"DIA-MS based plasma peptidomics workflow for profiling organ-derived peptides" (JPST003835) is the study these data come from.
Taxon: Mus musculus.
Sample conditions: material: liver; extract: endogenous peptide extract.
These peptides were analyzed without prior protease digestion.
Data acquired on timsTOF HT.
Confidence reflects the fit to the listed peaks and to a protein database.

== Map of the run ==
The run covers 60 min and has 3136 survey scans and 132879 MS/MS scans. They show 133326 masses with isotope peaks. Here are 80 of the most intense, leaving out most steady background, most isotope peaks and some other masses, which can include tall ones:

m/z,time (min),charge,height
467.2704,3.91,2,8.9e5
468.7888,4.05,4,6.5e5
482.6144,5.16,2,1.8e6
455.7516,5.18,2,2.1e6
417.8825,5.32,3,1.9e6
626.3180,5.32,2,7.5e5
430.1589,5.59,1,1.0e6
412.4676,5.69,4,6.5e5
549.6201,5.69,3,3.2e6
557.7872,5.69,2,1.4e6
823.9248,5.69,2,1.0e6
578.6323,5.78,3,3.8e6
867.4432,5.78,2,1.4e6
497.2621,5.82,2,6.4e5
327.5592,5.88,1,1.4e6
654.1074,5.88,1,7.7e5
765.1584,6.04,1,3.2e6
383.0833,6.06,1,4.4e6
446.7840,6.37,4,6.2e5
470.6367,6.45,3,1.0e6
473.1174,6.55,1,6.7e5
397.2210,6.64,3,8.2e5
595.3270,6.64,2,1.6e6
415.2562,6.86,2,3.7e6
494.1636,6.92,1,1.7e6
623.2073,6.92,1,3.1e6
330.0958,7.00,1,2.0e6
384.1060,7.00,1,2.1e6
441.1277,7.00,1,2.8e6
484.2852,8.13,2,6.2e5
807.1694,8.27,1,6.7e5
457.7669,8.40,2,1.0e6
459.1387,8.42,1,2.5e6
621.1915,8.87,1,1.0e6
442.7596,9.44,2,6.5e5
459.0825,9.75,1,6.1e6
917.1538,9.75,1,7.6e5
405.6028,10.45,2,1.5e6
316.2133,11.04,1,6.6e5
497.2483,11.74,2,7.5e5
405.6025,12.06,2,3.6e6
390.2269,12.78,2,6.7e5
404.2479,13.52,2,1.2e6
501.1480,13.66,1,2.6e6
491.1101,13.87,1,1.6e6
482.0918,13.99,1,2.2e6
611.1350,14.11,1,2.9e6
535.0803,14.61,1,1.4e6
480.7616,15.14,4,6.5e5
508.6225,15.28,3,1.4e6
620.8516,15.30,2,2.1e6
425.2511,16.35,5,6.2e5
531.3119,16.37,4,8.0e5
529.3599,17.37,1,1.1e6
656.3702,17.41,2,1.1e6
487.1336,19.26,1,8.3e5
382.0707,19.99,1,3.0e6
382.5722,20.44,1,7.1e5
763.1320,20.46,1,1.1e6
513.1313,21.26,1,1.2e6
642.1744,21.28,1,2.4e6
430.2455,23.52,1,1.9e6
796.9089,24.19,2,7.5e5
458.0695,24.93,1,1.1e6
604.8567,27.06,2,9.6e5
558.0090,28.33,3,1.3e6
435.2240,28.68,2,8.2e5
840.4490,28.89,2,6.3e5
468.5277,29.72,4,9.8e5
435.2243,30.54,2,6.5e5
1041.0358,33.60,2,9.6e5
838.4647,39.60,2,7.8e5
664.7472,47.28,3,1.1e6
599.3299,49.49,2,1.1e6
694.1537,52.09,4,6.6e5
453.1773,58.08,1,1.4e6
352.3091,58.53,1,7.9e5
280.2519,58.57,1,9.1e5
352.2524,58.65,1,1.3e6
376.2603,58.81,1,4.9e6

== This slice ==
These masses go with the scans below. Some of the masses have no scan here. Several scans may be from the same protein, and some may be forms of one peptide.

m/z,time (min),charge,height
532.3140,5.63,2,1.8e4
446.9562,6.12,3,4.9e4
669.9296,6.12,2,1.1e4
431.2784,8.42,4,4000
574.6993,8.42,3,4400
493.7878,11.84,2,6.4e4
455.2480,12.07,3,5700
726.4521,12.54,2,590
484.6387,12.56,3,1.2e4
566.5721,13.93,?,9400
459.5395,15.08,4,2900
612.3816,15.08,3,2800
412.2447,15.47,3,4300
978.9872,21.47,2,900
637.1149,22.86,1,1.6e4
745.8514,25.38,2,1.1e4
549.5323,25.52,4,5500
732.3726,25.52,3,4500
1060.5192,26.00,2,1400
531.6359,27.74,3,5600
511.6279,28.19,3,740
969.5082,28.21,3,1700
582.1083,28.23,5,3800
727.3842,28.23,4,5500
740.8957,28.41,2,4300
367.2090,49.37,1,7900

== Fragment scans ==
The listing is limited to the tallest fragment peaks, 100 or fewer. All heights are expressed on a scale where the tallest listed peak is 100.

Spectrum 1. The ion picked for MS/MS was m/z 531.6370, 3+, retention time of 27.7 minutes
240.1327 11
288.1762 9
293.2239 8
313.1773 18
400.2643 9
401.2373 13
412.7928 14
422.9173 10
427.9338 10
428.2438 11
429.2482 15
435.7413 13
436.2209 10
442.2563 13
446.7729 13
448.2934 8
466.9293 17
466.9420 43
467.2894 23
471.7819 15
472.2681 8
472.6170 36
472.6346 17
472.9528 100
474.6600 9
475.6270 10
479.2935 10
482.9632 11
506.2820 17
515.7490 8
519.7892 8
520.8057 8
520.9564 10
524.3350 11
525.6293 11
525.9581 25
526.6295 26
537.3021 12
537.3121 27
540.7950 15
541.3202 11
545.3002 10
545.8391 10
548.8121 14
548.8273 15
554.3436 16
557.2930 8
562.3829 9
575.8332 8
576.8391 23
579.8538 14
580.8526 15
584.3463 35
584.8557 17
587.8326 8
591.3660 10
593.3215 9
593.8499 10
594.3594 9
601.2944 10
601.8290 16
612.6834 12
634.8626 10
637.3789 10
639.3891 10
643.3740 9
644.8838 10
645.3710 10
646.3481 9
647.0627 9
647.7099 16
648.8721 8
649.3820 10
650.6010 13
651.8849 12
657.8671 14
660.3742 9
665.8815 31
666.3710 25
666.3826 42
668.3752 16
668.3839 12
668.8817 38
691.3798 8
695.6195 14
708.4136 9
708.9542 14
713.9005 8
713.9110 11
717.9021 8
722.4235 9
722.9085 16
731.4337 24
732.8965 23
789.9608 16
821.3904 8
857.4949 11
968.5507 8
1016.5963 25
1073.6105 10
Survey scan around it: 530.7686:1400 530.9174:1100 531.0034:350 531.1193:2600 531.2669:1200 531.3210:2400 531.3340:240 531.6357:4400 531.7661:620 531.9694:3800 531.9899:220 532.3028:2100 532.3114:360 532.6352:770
Assignments: 666.38: b12^2 13C, 584.35: b11^2, 665.88: b12^2, 525.96: precursor-NH3^3, 732.90: y13^2, 313.18: y5^2, 668.38: y12^2, 548.83: b10^2, 713.91: b13-NH3^2, 525.63: precursor-H2O^3, 240.13: b2-H2O, 722.42: b13^2, 575.83: b11-NH3^2, 557.29: b5, 968.55: b9
Putative peptide: KEGLEAARLKAYLM - near certain, 99%

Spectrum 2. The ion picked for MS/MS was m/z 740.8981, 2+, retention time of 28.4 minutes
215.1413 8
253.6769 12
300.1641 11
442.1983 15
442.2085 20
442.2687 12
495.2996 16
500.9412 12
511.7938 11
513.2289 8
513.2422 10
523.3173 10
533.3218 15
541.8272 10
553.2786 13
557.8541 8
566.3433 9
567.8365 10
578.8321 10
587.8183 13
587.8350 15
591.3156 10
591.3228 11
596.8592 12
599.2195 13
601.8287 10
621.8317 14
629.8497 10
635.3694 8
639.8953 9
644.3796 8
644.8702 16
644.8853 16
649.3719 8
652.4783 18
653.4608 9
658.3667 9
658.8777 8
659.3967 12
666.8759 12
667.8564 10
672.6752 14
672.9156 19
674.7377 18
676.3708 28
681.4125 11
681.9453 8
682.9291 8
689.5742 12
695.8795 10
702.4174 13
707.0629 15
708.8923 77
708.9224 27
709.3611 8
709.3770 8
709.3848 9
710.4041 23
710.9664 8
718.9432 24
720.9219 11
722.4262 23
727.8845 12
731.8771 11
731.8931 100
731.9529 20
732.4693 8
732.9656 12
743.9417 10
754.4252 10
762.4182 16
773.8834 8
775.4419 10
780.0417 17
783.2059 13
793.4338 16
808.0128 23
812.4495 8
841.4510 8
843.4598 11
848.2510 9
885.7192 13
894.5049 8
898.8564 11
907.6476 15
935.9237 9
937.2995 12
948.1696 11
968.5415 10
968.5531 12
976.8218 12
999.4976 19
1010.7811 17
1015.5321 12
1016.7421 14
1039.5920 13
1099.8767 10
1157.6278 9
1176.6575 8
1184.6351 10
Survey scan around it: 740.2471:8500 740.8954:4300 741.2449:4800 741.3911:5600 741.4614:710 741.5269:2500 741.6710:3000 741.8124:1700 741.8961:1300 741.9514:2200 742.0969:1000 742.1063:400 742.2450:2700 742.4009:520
Assignments: 731.89: precursor-H2O^2, 708.89: precursor-CH4SO^2, 676.37: y12^2, 442.20: y3, 1039.59: b10, 968.55: b9, 591.32: y10^2, 511.79: b10-NH3^2, 513.24: y4, 754.43: y6, 1184.64: b11-H2O, 601.83: b11^2, 667.86: y12-NH3^2, 658.37: b12^2, 649.37: b12-H2O^2, 644.38: y12-CH4SO^2, 215.14: y2-CH4SO, 709.36: b7-H2O
Putative peptide: EGLEAARLKAYLM(ox) - near certain, 99%

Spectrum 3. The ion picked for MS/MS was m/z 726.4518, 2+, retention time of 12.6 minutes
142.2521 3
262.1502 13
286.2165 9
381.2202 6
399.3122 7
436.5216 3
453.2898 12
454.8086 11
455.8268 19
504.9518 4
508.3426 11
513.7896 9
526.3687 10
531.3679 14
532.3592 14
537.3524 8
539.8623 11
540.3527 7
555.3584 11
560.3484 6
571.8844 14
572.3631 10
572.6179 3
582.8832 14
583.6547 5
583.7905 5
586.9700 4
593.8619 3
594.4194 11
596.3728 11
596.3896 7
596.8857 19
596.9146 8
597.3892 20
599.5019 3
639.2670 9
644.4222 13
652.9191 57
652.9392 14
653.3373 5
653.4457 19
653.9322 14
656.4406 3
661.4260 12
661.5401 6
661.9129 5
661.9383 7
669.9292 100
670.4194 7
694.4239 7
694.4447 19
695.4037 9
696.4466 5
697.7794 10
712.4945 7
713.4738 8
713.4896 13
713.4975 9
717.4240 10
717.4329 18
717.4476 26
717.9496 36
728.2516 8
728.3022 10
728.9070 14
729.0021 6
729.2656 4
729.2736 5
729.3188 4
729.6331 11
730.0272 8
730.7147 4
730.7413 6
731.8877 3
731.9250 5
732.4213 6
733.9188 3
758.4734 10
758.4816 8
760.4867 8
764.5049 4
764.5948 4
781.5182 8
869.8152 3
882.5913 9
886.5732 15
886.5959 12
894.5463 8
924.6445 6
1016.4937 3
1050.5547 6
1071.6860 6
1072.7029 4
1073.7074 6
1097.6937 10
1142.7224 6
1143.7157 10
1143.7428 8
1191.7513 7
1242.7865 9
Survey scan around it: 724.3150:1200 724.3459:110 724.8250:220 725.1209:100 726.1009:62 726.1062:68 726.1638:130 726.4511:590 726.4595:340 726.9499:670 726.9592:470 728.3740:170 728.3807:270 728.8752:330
Assignments: 669.93: y13^2, 652.92: b13^2, 717.95: precursor-NH3^2, 717.45: precursor-H2O^2, 886.57: y8, 644.42: b13-NH3^2, 661.43: y13-NH3^2, 758.47: y7, 596.39: b12^2, 670.42: y6-NH3, 694.42: b7, 1191.75: b12, 1142.72: y11, 381.22: b4, 1071.69: y10
Putative peptide: (ac)-APVAGKKAKKGILE - very likely, 95%

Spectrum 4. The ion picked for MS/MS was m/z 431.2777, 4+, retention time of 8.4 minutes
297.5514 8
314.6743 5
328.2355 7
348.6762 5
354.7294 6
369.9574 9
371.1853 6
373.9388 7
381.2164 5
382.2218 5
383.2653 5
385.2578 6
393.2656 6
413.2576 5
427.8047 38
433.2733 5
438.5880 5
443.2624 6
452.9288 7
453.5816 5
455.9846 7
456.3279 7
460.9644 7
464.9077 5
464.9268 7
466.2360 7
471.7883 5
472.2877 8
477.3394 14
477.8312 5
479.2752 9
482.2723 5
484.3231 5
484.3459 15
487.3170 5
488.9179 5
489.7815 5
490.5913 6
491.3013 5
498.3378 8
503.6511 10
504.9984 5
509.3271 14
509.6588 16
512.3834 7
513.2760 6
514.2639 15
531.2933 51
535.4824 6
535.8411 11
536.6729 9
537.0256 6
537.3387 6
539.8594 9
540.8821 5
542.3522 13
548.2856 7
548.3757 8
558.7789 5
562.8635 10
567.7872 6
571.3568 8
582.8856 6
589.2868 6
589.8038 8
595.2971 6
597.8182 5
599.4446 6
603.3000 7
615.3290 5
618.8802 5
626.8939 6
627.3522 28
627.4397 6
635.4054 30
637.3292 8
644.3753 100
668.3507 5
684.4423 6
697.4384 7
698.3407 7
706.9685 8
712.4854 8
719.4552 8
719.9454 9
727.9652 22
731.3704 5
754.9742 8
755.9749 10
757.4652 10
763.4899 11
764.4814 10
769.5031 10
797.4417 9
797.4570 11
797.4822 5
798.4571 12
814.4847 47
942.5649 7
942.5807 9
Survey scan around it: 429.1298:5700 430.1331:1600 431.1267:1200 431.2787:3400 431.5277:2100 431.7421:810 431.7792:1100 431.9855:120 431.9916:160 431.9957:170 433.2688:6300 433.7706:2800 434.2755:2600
Assignments: 644.38: y5, 531.29: y4, 814.48: y7, 635.41: y11^2, 627.35: y5-NH3, 727.97: y13^2, 509.66: y14^3 13C, 514.26: y4-NH3, 509.33: y14^3, 542.35: y15^3, 763.49: y14^2, 535.84: y9^2, 797.46: y7-NH3, 757.47: y6, 942.58: y8, 539.86: b11^2, 719.46: y13-NH3^2, 754.97: y14-NH3^2, 571.36: y10^2, 328.24: int. KKA, 385.26: int. AGKK, 513.28: y4-H2O, 626.89: y11-NH3^2, 471.79: y8^2
Putative peptide: PVAGKKAKKGILERLN - near certain, 99%

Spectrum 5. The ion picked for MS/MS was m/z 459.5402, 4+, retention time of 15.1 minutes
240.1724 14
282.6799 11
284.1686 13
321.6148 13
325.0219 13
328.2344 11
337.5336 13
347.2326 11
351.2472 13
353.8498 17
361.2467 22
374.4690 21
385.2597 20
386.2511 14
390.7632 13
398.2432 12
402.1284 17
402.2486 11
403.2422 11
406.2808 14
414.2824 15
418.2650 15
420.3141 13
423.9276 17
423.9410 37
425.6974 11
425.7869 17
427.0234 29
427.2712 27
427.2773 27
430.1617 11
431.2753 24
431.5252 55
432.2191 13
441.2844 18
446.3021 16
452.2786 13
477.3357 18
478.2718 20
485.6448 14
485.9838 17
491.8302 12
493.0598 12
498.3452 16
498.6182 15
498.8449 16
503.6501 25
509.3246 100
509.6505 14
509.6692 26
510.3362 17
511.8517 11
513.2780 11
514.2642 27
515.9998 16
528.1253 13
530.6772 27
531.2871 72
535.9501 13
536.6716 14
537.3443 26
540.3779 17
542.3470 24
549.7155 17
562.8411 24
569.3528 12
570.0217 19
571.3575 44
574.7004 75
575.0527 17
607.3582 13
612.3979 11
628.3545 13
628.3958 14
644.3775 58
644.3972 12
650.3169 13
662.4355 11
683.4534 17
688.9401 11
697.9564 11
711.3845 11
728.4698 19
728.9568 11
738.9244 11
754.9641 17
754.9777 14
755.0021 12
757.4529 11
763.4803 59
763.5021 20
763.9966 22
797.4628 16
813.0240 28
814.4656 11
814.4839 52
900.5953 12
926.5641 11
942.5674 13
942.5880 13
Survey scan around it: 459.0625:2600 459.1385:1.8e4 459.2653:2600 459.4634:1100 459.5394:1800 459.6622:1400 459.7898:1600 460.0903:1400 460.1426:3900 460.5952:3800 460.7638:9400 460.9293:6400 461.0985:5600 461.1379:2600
Against scan 4, the neutral mass is about 113.05 Da heavier. Recurring here: scan 4's y5, y6, y7, y8, y10^2, y14^2, y14^3 and y15^3.
Assignments: 509.32: y14^3, 574.70: y16^3, 531.29: y4, 763.48: y14^2, 644.38: y5, 814.48: y7, 571.36: y10^2, 423.94: y11^3, 813.02: y15^2, 514.26: y4-NH3, 542.35: y15^3, 431.28: y16^4, 562.84: y10-NH3^2, 385.26: int. AGKK, 754.96: y14-NH3^2, 485.98: y13^3 13C, 797.46: y7-NH3, 485.64: y13^3, 942.57: y8, 757.45: y6, 328.23: int. KKA, 513.28: y4-H2O, 402.25: y3
Putative peptide: (ac)-APVAGKKAKKGILERLN - near certain, 99%

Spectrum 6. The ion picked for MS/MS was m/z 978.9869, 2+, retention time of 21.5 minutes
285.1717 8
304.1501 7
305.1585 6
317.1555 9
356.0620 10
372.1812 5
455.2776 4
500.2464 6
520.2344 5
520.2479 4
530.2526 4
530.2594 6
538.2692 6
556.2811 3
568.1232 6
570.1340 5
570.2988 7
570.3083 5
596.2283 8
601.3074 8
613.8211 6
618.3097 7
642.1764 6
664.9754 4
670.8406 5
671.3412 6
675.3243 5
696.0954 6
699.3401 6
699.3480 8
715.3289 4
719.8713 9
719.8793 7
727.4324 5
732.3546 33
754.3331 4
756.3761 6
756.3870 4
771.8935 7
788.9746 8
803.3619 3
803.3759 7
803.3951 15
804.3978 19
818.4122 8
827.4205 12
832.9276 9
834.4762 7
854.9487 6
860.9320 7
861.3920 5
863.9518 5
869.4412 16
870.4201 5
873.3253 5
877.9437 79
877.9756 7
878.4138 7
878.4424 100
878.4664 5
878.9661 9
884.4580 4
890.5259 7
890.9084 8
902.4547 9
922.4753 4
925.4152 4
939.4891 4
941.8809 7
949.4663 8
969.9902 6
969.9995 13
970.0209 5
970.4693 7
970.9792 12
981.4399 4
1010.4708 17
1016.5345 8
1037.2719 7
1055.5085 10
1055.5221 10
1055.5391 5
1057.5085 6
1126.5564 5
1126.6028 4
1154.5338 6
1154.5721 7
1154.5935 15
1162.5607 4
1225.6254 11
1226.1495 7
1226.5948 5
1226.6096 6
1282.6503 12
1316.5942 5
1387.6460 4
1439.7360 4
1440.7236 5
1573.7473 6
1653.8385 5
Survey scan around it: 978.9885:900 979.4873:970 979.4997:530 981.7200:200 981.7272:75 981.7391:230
Assignments: 878.44: b18^2 13C, 877.94: b18^2, 732.35: y8, 803.40: y9, 827.42: b17^2, 1282.65: b13, 970.98: precursor-NH3^2 13C, 1225.63: b12, 1055.51: b10, 719.87: b15^2, 902.45: y10, 285.17: b2, 818.41: b17-H2O^2, 304.15: y3, 618.31: y6, 970.47: precursor-NH3^2, 1154.57: b11, 570.30: b5, 756.38: b7, 969.99: precursor-H2O^2, 1573.75: y17, 699.34: b6, 675.32: y7, 1653.84: b17, 715.33: y8-NH3, 455.28: b4, 1387.65: y15, 925.42: b9-NH3, 884.46: y10-H2O
Putative peptide: RQVADEGDALVAGGVSQTPS - near certain, 99%

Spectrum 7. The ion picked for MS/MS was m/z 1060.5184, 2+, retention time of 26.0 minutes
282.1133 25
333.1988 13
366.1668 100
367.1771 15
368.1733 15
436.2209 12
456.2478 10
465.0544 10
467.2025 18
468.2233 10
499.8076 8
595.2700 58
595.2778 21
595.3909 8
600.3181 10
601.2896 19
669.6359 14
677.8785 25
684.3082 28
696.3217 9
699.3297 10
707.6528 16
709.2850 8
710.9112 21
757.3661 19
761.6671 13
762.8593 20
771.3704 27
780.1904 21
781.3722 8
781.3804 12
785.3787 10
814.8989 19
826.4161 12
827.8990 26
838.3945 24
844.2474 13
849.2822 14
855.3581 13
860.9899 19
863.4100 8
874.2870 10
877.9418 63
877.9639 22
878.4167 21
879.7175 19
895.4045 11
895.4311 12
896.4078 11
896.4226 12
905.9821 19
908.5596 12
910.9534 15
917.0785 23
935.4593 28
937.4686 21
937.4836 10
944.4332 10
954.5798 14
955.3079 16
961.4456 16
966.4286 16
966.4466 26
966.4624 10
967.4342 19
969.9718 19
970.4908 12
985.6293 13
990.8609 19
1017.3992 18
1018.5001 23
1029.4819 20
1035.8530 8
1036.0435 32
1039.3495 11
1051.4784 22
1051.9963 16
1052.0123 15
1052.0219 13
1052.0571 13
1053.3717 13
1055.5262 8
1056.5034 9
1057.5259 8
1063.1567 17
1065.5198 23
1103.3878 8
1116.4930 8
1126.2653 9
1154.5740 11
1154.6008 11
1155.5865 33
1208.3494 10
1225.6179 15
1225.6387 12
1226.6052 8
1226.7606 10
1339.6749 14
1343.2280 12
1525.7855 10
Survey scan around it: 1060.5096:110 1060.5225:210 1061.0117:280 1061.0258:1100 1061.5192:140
Against scan 6, the neutral mass is about 163.06 Da heavier. The peaks in common include that scan's b6, b10, b11, b12 and b18^2. Shifted by that mass: scan 6's y6 to 781.37 (y7 here), y7 to 838.39 (y8 here), y8 to 895.40 (y9 here), y9 to 966.45 (y10 here), y10 to 1065.52 (y11 here).
Assignments: 366.17: y3, 877.94: b18^2, 595.27: y5, 966.45: y10, 838.39: y8, 1065.52: y11, 969.97: b20^2, 1052.00: precursor-NH3^2, 1225.62: b12, 1339.67: b14, 896.41: y9 13C, 895.40: y9, 1154.57: b11, 1525.79: b16, 699.33: b6, 1055.53: b10, 781.37: y7
Putative peptide: RQVADEGDALVAGGVSQTPSY - very likely, 90%

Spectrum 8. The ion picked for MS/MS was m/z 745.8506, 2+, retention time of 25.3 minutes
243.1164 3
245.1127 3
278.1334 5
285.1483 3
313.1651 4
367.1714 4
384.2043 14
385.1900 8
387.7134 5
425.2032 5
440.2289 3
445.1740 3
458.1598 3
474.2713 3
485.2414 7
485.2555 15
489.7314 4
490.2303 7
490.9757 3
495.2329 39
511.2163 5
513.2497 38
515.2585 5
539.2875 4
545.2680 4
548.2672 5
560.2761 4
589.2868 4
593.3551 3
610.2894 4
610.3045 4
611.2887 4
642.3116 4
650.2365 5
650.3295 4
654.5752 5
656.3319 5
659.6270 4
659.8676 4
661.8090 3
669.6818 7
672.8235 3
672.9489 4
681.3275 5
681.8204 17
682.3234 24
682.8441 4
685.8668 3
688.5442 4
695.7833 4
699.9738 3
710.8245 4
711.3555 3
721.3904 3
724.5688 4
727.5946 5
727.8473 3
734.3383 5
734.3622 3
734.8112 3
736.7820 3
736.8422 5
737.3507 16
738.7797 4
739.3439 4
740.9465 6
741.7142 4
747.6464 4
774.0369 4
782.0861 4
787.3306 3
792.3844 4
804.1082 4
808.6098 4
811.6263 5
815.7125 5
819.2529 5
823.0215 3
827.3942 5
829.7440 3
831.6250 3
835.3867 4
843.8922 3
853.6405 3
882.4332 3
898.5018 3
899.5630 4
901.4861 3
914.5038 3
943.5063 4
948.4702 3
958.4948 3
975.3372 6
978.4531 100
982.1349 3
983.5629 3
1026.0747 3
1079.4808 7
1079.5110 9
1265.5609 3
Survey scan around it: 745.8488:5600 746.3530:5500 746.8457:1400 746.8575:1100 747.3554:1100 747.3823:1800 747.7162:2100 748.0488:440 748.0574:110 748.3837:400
Assignments: 978.45: y9, 495.23: b5-H2O, 513.25: b5, 682.32: int. PWTPEA, 681.82: y12^2, 485.26: a5, 1079.51: y10, 385.19: int. PWT, 511.22: y4, 681.33: y6, 736.84: precursor-H2O^2, 734.34: y7-H2O, 611.29: int. PWTPE, 610.29: y5, 489.73: y9^2, 739.34: b7, 610.30: b6, 672.82: y12-H2O^2, 1265.56: y11, 245.11: y2
Putative peptide: AGPWTPEAAVEHPE - near certain, 99%

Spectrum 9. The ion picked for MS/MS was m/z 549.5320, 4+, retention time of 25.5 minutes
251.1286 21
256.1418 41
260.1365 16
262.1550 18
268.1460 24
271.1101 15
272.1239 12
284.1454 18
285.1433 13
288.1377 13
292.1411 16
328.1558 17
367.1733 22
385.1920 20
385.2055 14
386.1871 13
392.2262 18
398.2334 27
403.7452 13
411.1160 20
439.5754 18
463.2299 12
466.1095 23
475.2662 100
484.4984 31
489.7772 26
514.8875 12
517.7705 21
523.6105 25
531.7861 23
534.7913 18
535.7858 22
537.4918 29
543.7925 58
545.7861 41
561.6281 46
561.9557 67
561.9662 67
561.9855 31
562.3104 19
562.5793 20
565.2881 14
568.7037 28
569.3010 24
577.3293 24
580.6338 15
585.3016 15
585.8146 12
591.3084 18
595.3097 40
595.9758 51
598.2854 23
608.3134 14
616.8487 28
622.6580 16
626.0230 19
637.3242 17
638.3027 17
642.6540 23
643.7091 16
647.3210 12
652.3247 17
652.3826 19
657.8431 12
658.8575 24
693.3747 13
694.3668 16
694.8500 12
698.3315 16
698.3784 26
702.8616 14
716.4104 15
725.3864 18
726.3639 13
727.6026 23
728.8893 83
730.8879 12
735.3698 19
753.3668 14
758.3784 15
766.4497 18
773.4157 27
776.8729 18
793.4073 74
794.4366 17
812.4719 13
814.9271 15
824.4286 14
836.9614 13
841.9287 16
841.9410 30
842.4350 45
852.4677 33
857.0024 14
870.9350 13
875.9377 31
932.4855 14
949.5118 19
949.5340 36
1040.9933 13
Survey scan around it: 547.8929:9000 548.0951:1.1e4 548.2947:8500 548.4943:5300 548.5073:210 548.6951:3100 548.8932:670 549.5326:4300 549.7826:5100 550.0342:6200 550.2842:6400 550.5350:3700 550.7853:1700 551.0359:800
Assignments: 475.27: y8^2, 728.89: y13^2, 793.41: y14^2, 561.97: y15^3 13C, 543.79: y9^2, 561.63: y15^3, 595.31: y16^3, 852.47: y7, 652.38: y5, 949.51: y8, 534.79: y9-H2O^2, 841.93: y15^2, 608.31: y10^2, 932.49: y8-NH3, 693.37: y12^2, 657.84: y11^2, 463.23: int. VEHP, 272.12: int. EAA
Putative peptide: AGPWTPEAAVEHPEAVRQLH - near certain, 99%

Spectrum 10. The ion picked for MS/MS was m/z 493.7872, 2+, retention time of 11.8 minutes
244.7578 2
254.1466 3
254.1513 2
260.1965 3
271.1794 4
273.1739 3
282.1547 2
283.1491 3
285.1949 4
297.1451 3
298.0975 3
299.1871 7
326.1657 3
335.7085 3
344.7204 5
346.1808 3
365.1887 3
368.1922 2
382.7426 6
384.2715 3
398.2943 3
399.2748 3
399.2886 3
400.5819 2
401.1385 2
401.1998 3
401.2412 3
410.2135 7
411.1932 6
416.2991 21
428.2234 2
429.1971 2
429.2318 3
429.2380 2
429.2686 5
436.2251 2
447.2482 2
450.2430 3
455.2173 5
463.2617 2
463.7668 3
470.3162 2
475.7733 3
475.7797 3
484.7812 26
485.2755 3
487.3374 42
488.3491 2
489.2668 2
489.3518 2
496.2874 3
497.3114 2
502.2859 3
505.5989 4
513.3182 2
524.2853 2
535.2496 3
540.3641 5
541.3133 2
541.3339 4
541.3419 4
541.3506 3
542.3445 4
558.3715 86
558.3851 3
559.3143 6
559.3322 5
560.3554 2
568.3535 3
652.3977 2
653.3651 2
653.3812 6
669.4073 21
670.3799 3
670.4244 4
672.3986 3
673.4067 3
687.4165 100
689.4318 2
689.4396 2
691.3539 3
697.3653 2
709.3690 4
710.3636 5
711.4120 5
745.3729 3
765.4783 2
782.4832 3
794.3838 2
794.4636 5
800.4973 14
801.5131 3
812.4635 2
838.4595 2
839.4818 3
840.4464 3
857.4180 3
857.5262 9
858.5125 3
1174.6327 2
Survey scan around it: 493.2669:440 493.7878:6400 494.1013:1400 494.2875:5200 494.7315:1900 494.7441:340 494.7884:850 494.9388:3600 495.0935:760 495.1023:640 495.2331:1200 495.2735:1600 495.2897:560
Assignments: 687.42: y6, 558.37: y5, 487.34: y4, 484.78: precursor-H2O^2, 416.30: y3, 669.41: y6-H2O, 800.50: y7, 857.53: y8, 411.19: b4-H2O, 429.27: y8^2, 271.18: y5-NH3^2, 541.34: y5-NH3, 709.37: b7-H2O, 485.28: precursor-NH3^2, 840.45: b8, 260.20: y2, 670.38: y6-NH3, 399.27: y3-NH3, 782.48: y7-H2O, 470.32: y4-NH3, 428.22: int. EAAR, 812.46: a8, 429.20: b4
Putative peptide: EGLEAARLK - near certain, 99%

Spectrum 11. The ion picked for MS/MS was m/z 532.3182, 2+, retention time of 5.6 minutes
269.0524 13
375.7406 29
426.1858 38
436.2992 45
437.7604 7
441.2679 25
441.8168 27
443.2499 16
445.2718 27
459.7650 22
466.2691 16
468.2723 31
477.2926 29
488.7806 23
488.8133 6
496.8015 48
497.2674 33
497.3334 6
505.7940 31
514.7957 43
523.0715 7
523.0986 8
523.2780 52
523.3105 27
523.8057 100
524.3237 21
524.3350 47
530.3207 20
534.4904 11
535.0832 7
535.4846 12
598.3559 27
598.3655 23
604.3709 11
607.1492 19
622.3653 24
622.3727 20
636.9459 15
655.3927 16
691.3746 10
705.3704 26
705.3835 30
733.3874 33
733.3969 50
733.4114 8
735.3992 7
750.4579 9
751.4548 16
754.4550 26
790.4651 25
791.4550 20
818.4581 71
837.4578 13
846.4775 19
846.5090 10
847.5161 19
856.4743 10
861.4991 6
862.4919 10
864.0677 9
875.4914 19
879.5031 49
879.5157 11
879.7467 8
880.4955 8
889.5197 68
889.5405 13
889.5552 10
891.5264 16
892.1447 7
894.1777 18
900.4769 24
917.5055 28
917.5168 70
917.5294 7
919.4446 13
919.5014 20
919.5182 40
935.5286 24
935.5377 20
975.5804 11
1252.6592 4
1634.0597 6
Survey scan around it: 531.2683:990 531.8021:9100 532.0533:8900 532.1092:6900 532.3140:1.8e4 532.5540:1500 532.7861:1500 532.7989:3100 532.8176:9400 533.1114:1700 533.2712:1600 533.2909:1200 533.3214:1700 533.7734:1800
Assignments: 523.81: precursor-NH3^2, 818.46: b7, 917.52: b8, 879.50: y7, 496.80: y8^2, 375.74: y6^2, 523.31: precursor-H2O^2, 622.37: y5, 900.48: b8-NH3, 598.37: b5, 466.27: y4, 655.39: b6, 975.58: y8-NH3, 862.49: y7-NH3, 750.46: y6, 861.50: y7-H2O
Putative peptide: ALEKRGYVK - near certain, 99%

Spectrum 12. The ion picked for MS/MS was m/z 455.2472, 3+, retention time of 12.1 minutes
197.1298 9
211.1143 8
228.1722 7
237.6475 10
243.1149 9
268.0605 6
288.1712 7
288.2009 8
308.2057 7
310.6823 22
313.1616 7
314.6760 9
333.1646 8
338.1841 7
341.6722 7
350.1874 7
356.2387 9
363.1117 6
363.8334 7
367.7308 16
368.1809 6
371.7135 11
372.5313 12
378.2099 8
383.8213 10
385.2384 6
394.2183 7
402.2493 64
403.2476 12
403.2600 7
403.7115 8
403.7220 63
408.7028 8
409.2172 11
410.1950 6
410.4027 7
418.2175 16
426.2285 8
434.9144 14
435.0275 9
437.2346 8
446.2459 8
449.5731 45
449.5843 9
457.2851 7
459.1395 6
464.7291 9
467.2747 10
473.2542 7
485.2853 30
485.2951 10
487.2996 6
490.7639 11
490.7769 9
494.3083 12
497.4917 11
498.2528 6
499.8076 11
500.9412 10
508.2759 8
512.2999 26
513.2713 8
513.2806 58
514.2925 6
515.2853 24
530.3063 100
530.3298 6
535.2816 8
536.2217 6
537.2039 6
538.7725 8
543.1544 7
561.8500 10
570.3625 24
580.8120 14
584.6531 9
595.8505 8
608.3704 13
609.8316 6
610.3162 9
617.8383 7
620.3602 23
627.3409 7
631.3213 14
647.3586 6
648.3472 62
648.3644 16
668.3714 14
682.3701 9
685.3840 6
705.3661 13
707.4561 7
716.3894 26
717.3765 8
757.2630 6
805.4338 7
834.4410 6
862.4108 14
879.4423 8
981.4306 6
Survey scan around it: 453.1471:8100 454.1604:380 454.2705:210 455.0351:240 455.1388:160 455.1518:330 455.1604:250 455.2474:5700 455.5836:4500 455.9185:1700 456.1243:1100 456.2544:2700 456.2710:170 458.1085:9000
Assignments: 530.31: y4, 402.25: y3, 648.35: b5, 513.28: y4-NH3, 449.57: precursor-NH3^3, 485.29: b4, 512.30: y4-H2O, 716.39: y5, 631.32: b5-NH3, 862.41: y6-NH3, 467.27: b4-H2O, 356.24: b3, 682.37: precursor^2, 538.77: b8^2, 879.44: y6, 288.20: y2, 350.19: y5-NH3^2, 834.44: b6
Putative peptide: ARKEYWQNLR - near certain, 99%

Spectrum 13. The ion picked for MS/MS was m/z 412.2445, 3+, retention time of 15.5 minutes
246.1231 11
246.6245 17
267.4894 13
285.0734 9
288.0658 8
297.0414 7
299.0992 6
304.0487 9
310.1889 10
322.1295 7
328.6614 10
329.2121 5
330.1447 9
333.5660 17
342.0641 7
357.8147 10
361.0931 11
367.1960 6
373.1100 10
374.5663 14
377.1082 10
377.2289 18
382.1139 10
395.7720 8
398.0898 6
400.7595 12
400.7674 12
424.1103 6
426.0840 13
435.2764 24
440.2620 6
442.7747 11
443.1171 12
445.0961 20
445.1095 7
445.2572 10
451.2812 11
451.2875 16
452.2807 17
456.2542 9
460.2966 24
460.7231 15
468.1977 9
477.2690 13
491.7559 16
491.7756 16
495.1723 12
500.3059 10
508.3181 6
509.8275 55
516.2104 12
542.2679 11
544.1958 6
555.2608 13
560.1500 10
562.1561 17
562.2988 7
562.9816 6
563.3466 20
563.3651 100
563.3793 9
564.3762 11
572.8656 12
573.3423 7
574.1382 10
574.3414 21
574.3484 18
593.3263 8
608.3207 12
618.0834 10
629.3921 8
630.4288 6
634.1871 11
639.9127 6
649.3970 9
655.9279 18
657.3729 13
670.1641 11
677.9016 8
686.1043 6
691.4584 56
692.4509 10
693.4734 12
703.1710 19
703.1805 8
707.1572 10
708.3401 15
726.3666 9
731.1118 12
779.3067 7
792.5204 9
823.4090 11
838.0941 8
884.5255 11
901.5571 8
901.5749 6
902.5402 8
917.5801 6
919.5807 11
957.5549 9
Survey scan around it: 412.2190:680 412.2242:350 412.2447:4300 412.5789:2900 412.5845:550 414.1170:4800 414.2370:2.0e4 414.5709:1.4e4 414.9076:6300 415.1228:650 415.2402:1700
Assignments: 563.37: y4, 691.46: y5, 509.83: y8^2, 435.28: y3, 460.30: y7^2, 574.35: y9^2, 451.29: y7-H2O^2, 919.58: y7, 902.54: y7-NH3, 901.56: y7-H2O, 395.77: y6^2
Putative peptide: SEVEVKKIFR - near certain, 99%

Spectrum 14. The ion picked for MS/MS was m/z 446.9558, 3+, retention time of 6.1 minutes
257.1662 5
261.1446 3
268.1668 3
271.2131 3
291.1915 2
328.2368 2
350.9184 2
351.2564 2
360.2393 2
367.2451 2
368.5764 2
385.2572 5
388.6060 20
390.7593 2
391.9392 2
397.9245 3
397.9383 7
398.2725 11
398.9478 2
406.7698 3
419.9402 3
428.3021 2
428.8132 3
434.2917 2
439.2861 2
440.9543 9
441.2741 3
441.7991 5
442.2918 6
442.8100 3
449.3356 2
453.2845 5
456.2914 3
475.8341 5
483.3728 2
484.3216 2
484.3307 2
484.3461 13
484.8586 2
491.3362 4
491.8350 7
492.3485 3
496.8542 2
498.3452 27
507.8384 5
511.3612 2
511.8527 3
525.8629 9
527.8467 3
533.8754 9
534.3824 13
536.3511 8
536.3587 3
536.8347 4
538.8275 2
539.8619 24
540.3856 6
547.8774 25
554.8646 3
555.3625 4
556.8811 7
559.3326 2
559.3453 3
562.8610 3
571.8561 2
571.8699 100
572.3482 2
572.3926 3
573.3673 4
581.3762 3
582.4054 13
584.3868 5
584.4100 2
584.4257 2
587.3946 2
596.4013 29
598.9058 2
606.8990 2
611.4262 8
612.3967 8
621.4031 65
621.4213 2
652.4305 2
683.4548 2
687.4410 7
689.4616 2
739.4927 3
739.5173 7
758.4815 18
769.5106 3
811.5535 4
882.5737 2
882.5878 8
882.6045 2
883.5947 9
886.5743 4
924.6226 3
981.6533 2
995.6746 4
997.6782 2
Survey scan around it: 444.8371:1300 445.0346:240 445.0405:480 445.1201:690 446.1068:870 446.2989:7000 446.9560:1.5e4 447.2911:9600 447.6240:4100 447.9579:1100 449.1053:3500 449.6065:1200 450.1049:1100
Against scan 4, this peptide measures about 383.24 Da lighter. Recurring here: that scan's b11^2. Shifted by that mass, divided by the ion's charge: that scan's y5 to 261.14 (y2 here), y8 to 559.35 (y5 here), y13^2 to 536.35 (y10^2 here), y14^2 to 571.87 (y11^2 here).
Assignments: 571.87: y11^2, 621.40: y12^2, 596.40: b12^2, 539.86: b11^2, 758.48: y7, 440.95: precursor-H2O^3, 536.35: y10^2, 612.40: y12-H2O^2, 687.44: y6, 453.28: b5, 507.84: y9^2, 385.26: int. AGKK, 886.57: y8, 261.14: y2, 562.86: y11-H2O^2, 559.35: y5, 581.38: b6, 268.17: b3, 441.27: precursor-NH3^3, 328.24: int. KKA, 587.39: b12-H2O^2, 390.76: b8^2, 291.19: b6^2
Putative peptide: PVAGKKAKKGILE - near certain, 99%

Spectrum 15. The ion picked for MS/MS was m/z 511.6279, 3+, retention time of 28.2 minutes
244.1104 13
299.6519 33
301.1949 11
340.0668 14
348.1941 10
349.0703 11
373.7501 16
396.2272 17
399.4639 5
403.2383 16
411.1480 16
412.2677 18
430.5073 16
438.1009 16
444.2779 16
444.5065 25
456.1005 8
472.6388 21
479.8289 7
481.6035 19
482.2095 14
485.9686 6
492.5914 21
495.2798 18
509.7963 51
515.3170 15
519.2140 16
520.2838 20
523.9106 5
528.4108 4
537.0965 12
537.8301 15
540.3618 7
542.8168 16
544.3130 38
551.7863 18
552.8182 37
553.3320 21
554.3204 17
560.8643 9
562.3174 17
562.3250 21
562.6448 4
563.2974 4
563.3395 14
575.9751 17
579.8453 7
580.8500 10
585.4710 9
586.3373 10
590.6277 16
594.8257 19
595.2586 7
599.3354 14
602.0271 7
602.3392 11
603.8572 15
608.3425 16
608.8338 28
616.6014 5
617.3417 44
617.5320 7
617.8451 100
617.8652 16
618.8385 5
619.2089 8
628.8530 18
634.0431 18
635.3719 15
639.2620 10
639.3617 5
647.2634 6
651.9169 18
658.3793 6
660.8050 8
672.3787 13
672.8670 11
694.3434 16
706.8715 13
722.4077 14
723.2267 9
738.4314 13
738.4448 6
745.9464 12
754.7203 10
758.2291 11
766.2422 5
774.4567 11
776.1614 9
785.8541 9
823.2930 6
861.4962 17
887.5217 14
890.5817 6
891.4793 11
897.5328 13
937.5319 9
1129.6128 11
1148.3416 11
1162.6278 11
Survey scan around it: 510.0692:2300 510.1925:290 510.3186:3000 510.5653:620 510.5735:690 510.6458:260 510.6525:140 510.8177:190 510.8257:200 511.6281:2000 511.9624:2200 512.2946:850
Assignments: 617.85: y11^2, 509.80: b9^2, 617.34: b11^2, 544.31: b10-H2O^2, 608.83: b11-NH3^2, 412.27: b4, 608.34: b11-H2O^2, 444.28: b8^2, 722.41: b13^2, 774.46: b7, 348.19: int. AYL, 540.36: b5
Putative peptide: AARLKAYLMSQPLA - near certain, 99%

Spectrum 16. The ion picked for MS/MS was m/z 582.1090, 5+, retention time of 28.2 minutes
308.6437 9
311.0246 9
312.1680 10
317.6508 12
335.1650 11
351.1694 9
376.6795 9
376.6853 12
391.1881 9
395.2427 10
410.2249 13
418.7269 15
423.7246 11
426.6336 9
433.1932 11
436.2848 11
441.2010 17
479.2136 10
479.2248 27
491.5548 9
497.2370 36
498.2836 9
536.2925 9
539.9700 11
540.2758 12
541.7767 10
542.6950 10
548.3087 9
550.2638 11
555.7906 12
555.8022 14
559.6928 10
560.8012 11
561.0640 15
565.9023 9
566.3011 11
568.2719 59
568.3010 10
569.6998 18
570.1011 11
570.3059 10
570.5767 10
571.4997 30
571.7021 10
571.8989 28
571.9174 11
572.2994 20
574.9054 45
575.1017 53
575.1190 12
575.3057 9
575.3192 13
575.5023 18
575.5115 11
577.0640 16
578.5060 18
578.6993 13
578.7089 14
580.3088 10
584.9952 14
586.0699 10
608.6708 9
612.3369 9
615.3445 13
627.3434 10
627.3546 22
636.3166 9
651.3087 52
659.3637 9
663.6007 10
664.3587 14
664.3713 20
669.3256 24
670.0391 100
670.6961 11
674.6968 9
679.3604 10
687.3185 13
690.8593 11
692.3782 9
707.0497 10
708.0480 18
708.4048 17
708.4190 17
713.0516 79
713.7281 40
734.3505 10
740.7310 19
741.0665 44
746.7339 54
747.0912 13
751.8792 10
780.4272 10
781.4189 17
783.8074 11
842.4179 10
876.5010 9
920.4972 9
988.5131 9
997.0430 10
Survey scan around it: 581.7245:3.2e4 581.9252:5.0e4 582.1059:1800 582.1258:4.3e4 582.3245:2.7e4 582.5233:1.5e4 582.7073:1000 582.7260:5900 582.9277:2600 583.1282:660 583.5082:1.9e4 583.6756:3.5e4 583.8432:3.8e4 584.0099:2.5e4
Assignments: 670.04: y16^3, 713.05: y17^3, 568.27: b5, 746.73: y18^3, 651.31: b6-H2O, 497.24: b4, 479.22: b4-H2O, 669.33: b6, 627.35: y15^3, 578.51: precursor-H2O^5, 708.40: y6, 441.20: b8-H2O^2, 578.71: precursor-H2O^5 13C, 410.22: y7-NH3^2, 578.70: precursor-NH3^5, 540.28: a5, 335.17: b6^2, 550.26: b5-H2O, 580.31: y5, 780.43: y19^3, 351.17: b3-NH3, 876.50: y14^2, 376.68: b7-H2O^2
Putative peptide: (pyro)-QQKEATTEQQLRELFEKQKFKSAQ - very likely, 90%

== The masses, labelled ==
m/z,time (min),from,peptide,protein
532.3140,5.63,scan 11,ALEKRGYVK,Bhmt
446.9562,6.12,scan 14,PVAGKKAKKGILE,Bhmt
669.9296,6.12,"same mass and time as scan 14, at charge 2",PVAGKKAKKGILE,Bhmt
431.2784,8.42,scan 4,PVAGKKAKKGILERLN,Bhmt
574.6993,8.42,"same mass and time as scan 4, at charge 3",PVAGKKAKKGILERLN,Bhmt
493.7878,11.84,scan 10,EGLEAARLK,Bhmt
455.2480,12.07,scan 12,ARKEYWQNLR,Bhmt
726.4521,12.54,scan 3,(ac)-APVAGKKAKKGILE,Bhmt
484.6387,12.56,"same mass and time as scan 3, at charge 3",(ac)-APVAGKKAKKGILE,Bhmt
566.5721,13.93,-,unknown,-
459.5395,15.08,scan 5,(ac)-APVAGKKAKKGILERLN,Bhmt
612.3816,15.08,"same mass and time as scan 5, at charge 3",(ac)-APVAGKKAKKGILERLN,Bhmt
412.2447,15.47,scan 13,SEVEVKKIFR,Bhmt
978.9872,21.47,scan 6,RQVADEGDALVAGGVSQTPS,Bhmt
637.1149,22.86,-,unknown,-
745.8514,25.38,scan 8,AGPWTPEAAVEHPE,Bhmt
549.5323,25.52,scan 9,AGPWTPEAAVEHPEAVRQLH,Bhmt
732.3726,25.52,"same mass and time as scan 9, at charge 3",AGPWTPEAAVEHPEAVRQLH,Bhmt
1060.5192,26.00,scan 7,RQVADEGDALVAGGVSQTPSY,Bhmt
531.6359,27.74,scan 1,KEGLEAARLKAYLM,Bhmt
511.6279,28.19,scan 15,AARLKAYLMSQPLA,Bhmt
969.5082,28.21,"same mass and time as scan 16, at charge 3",(pyro)-QQKEATTEQQLRELFEKQKFKSAQ,Bhmt
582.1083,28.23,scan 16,(pyro)-QQKEATTEQQLRELFEKQKFKSAQ,Bhmt
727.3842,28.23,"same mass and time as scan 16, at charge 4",(pyro)-QQKEATTEQQLRELFEKQKFKSAQ,Bhmt
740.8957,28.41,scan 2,EGLEAARLKAYLM(ox),Bhmt
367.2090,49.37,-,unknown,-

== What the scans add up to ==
- Scans 1, 2, 3, 4, 5, 6, 7, 8, 9, 10, 11, 12, 13, 14, 15 and 16: 16 peptides of Betaine--homocysteine S-methyltransferase 1 (Bhmt, O35490). These scans cover residues 2-18, 32-60, 108-128, 133-142, 232-250, 347-356 and 384-407 of its 407 residues.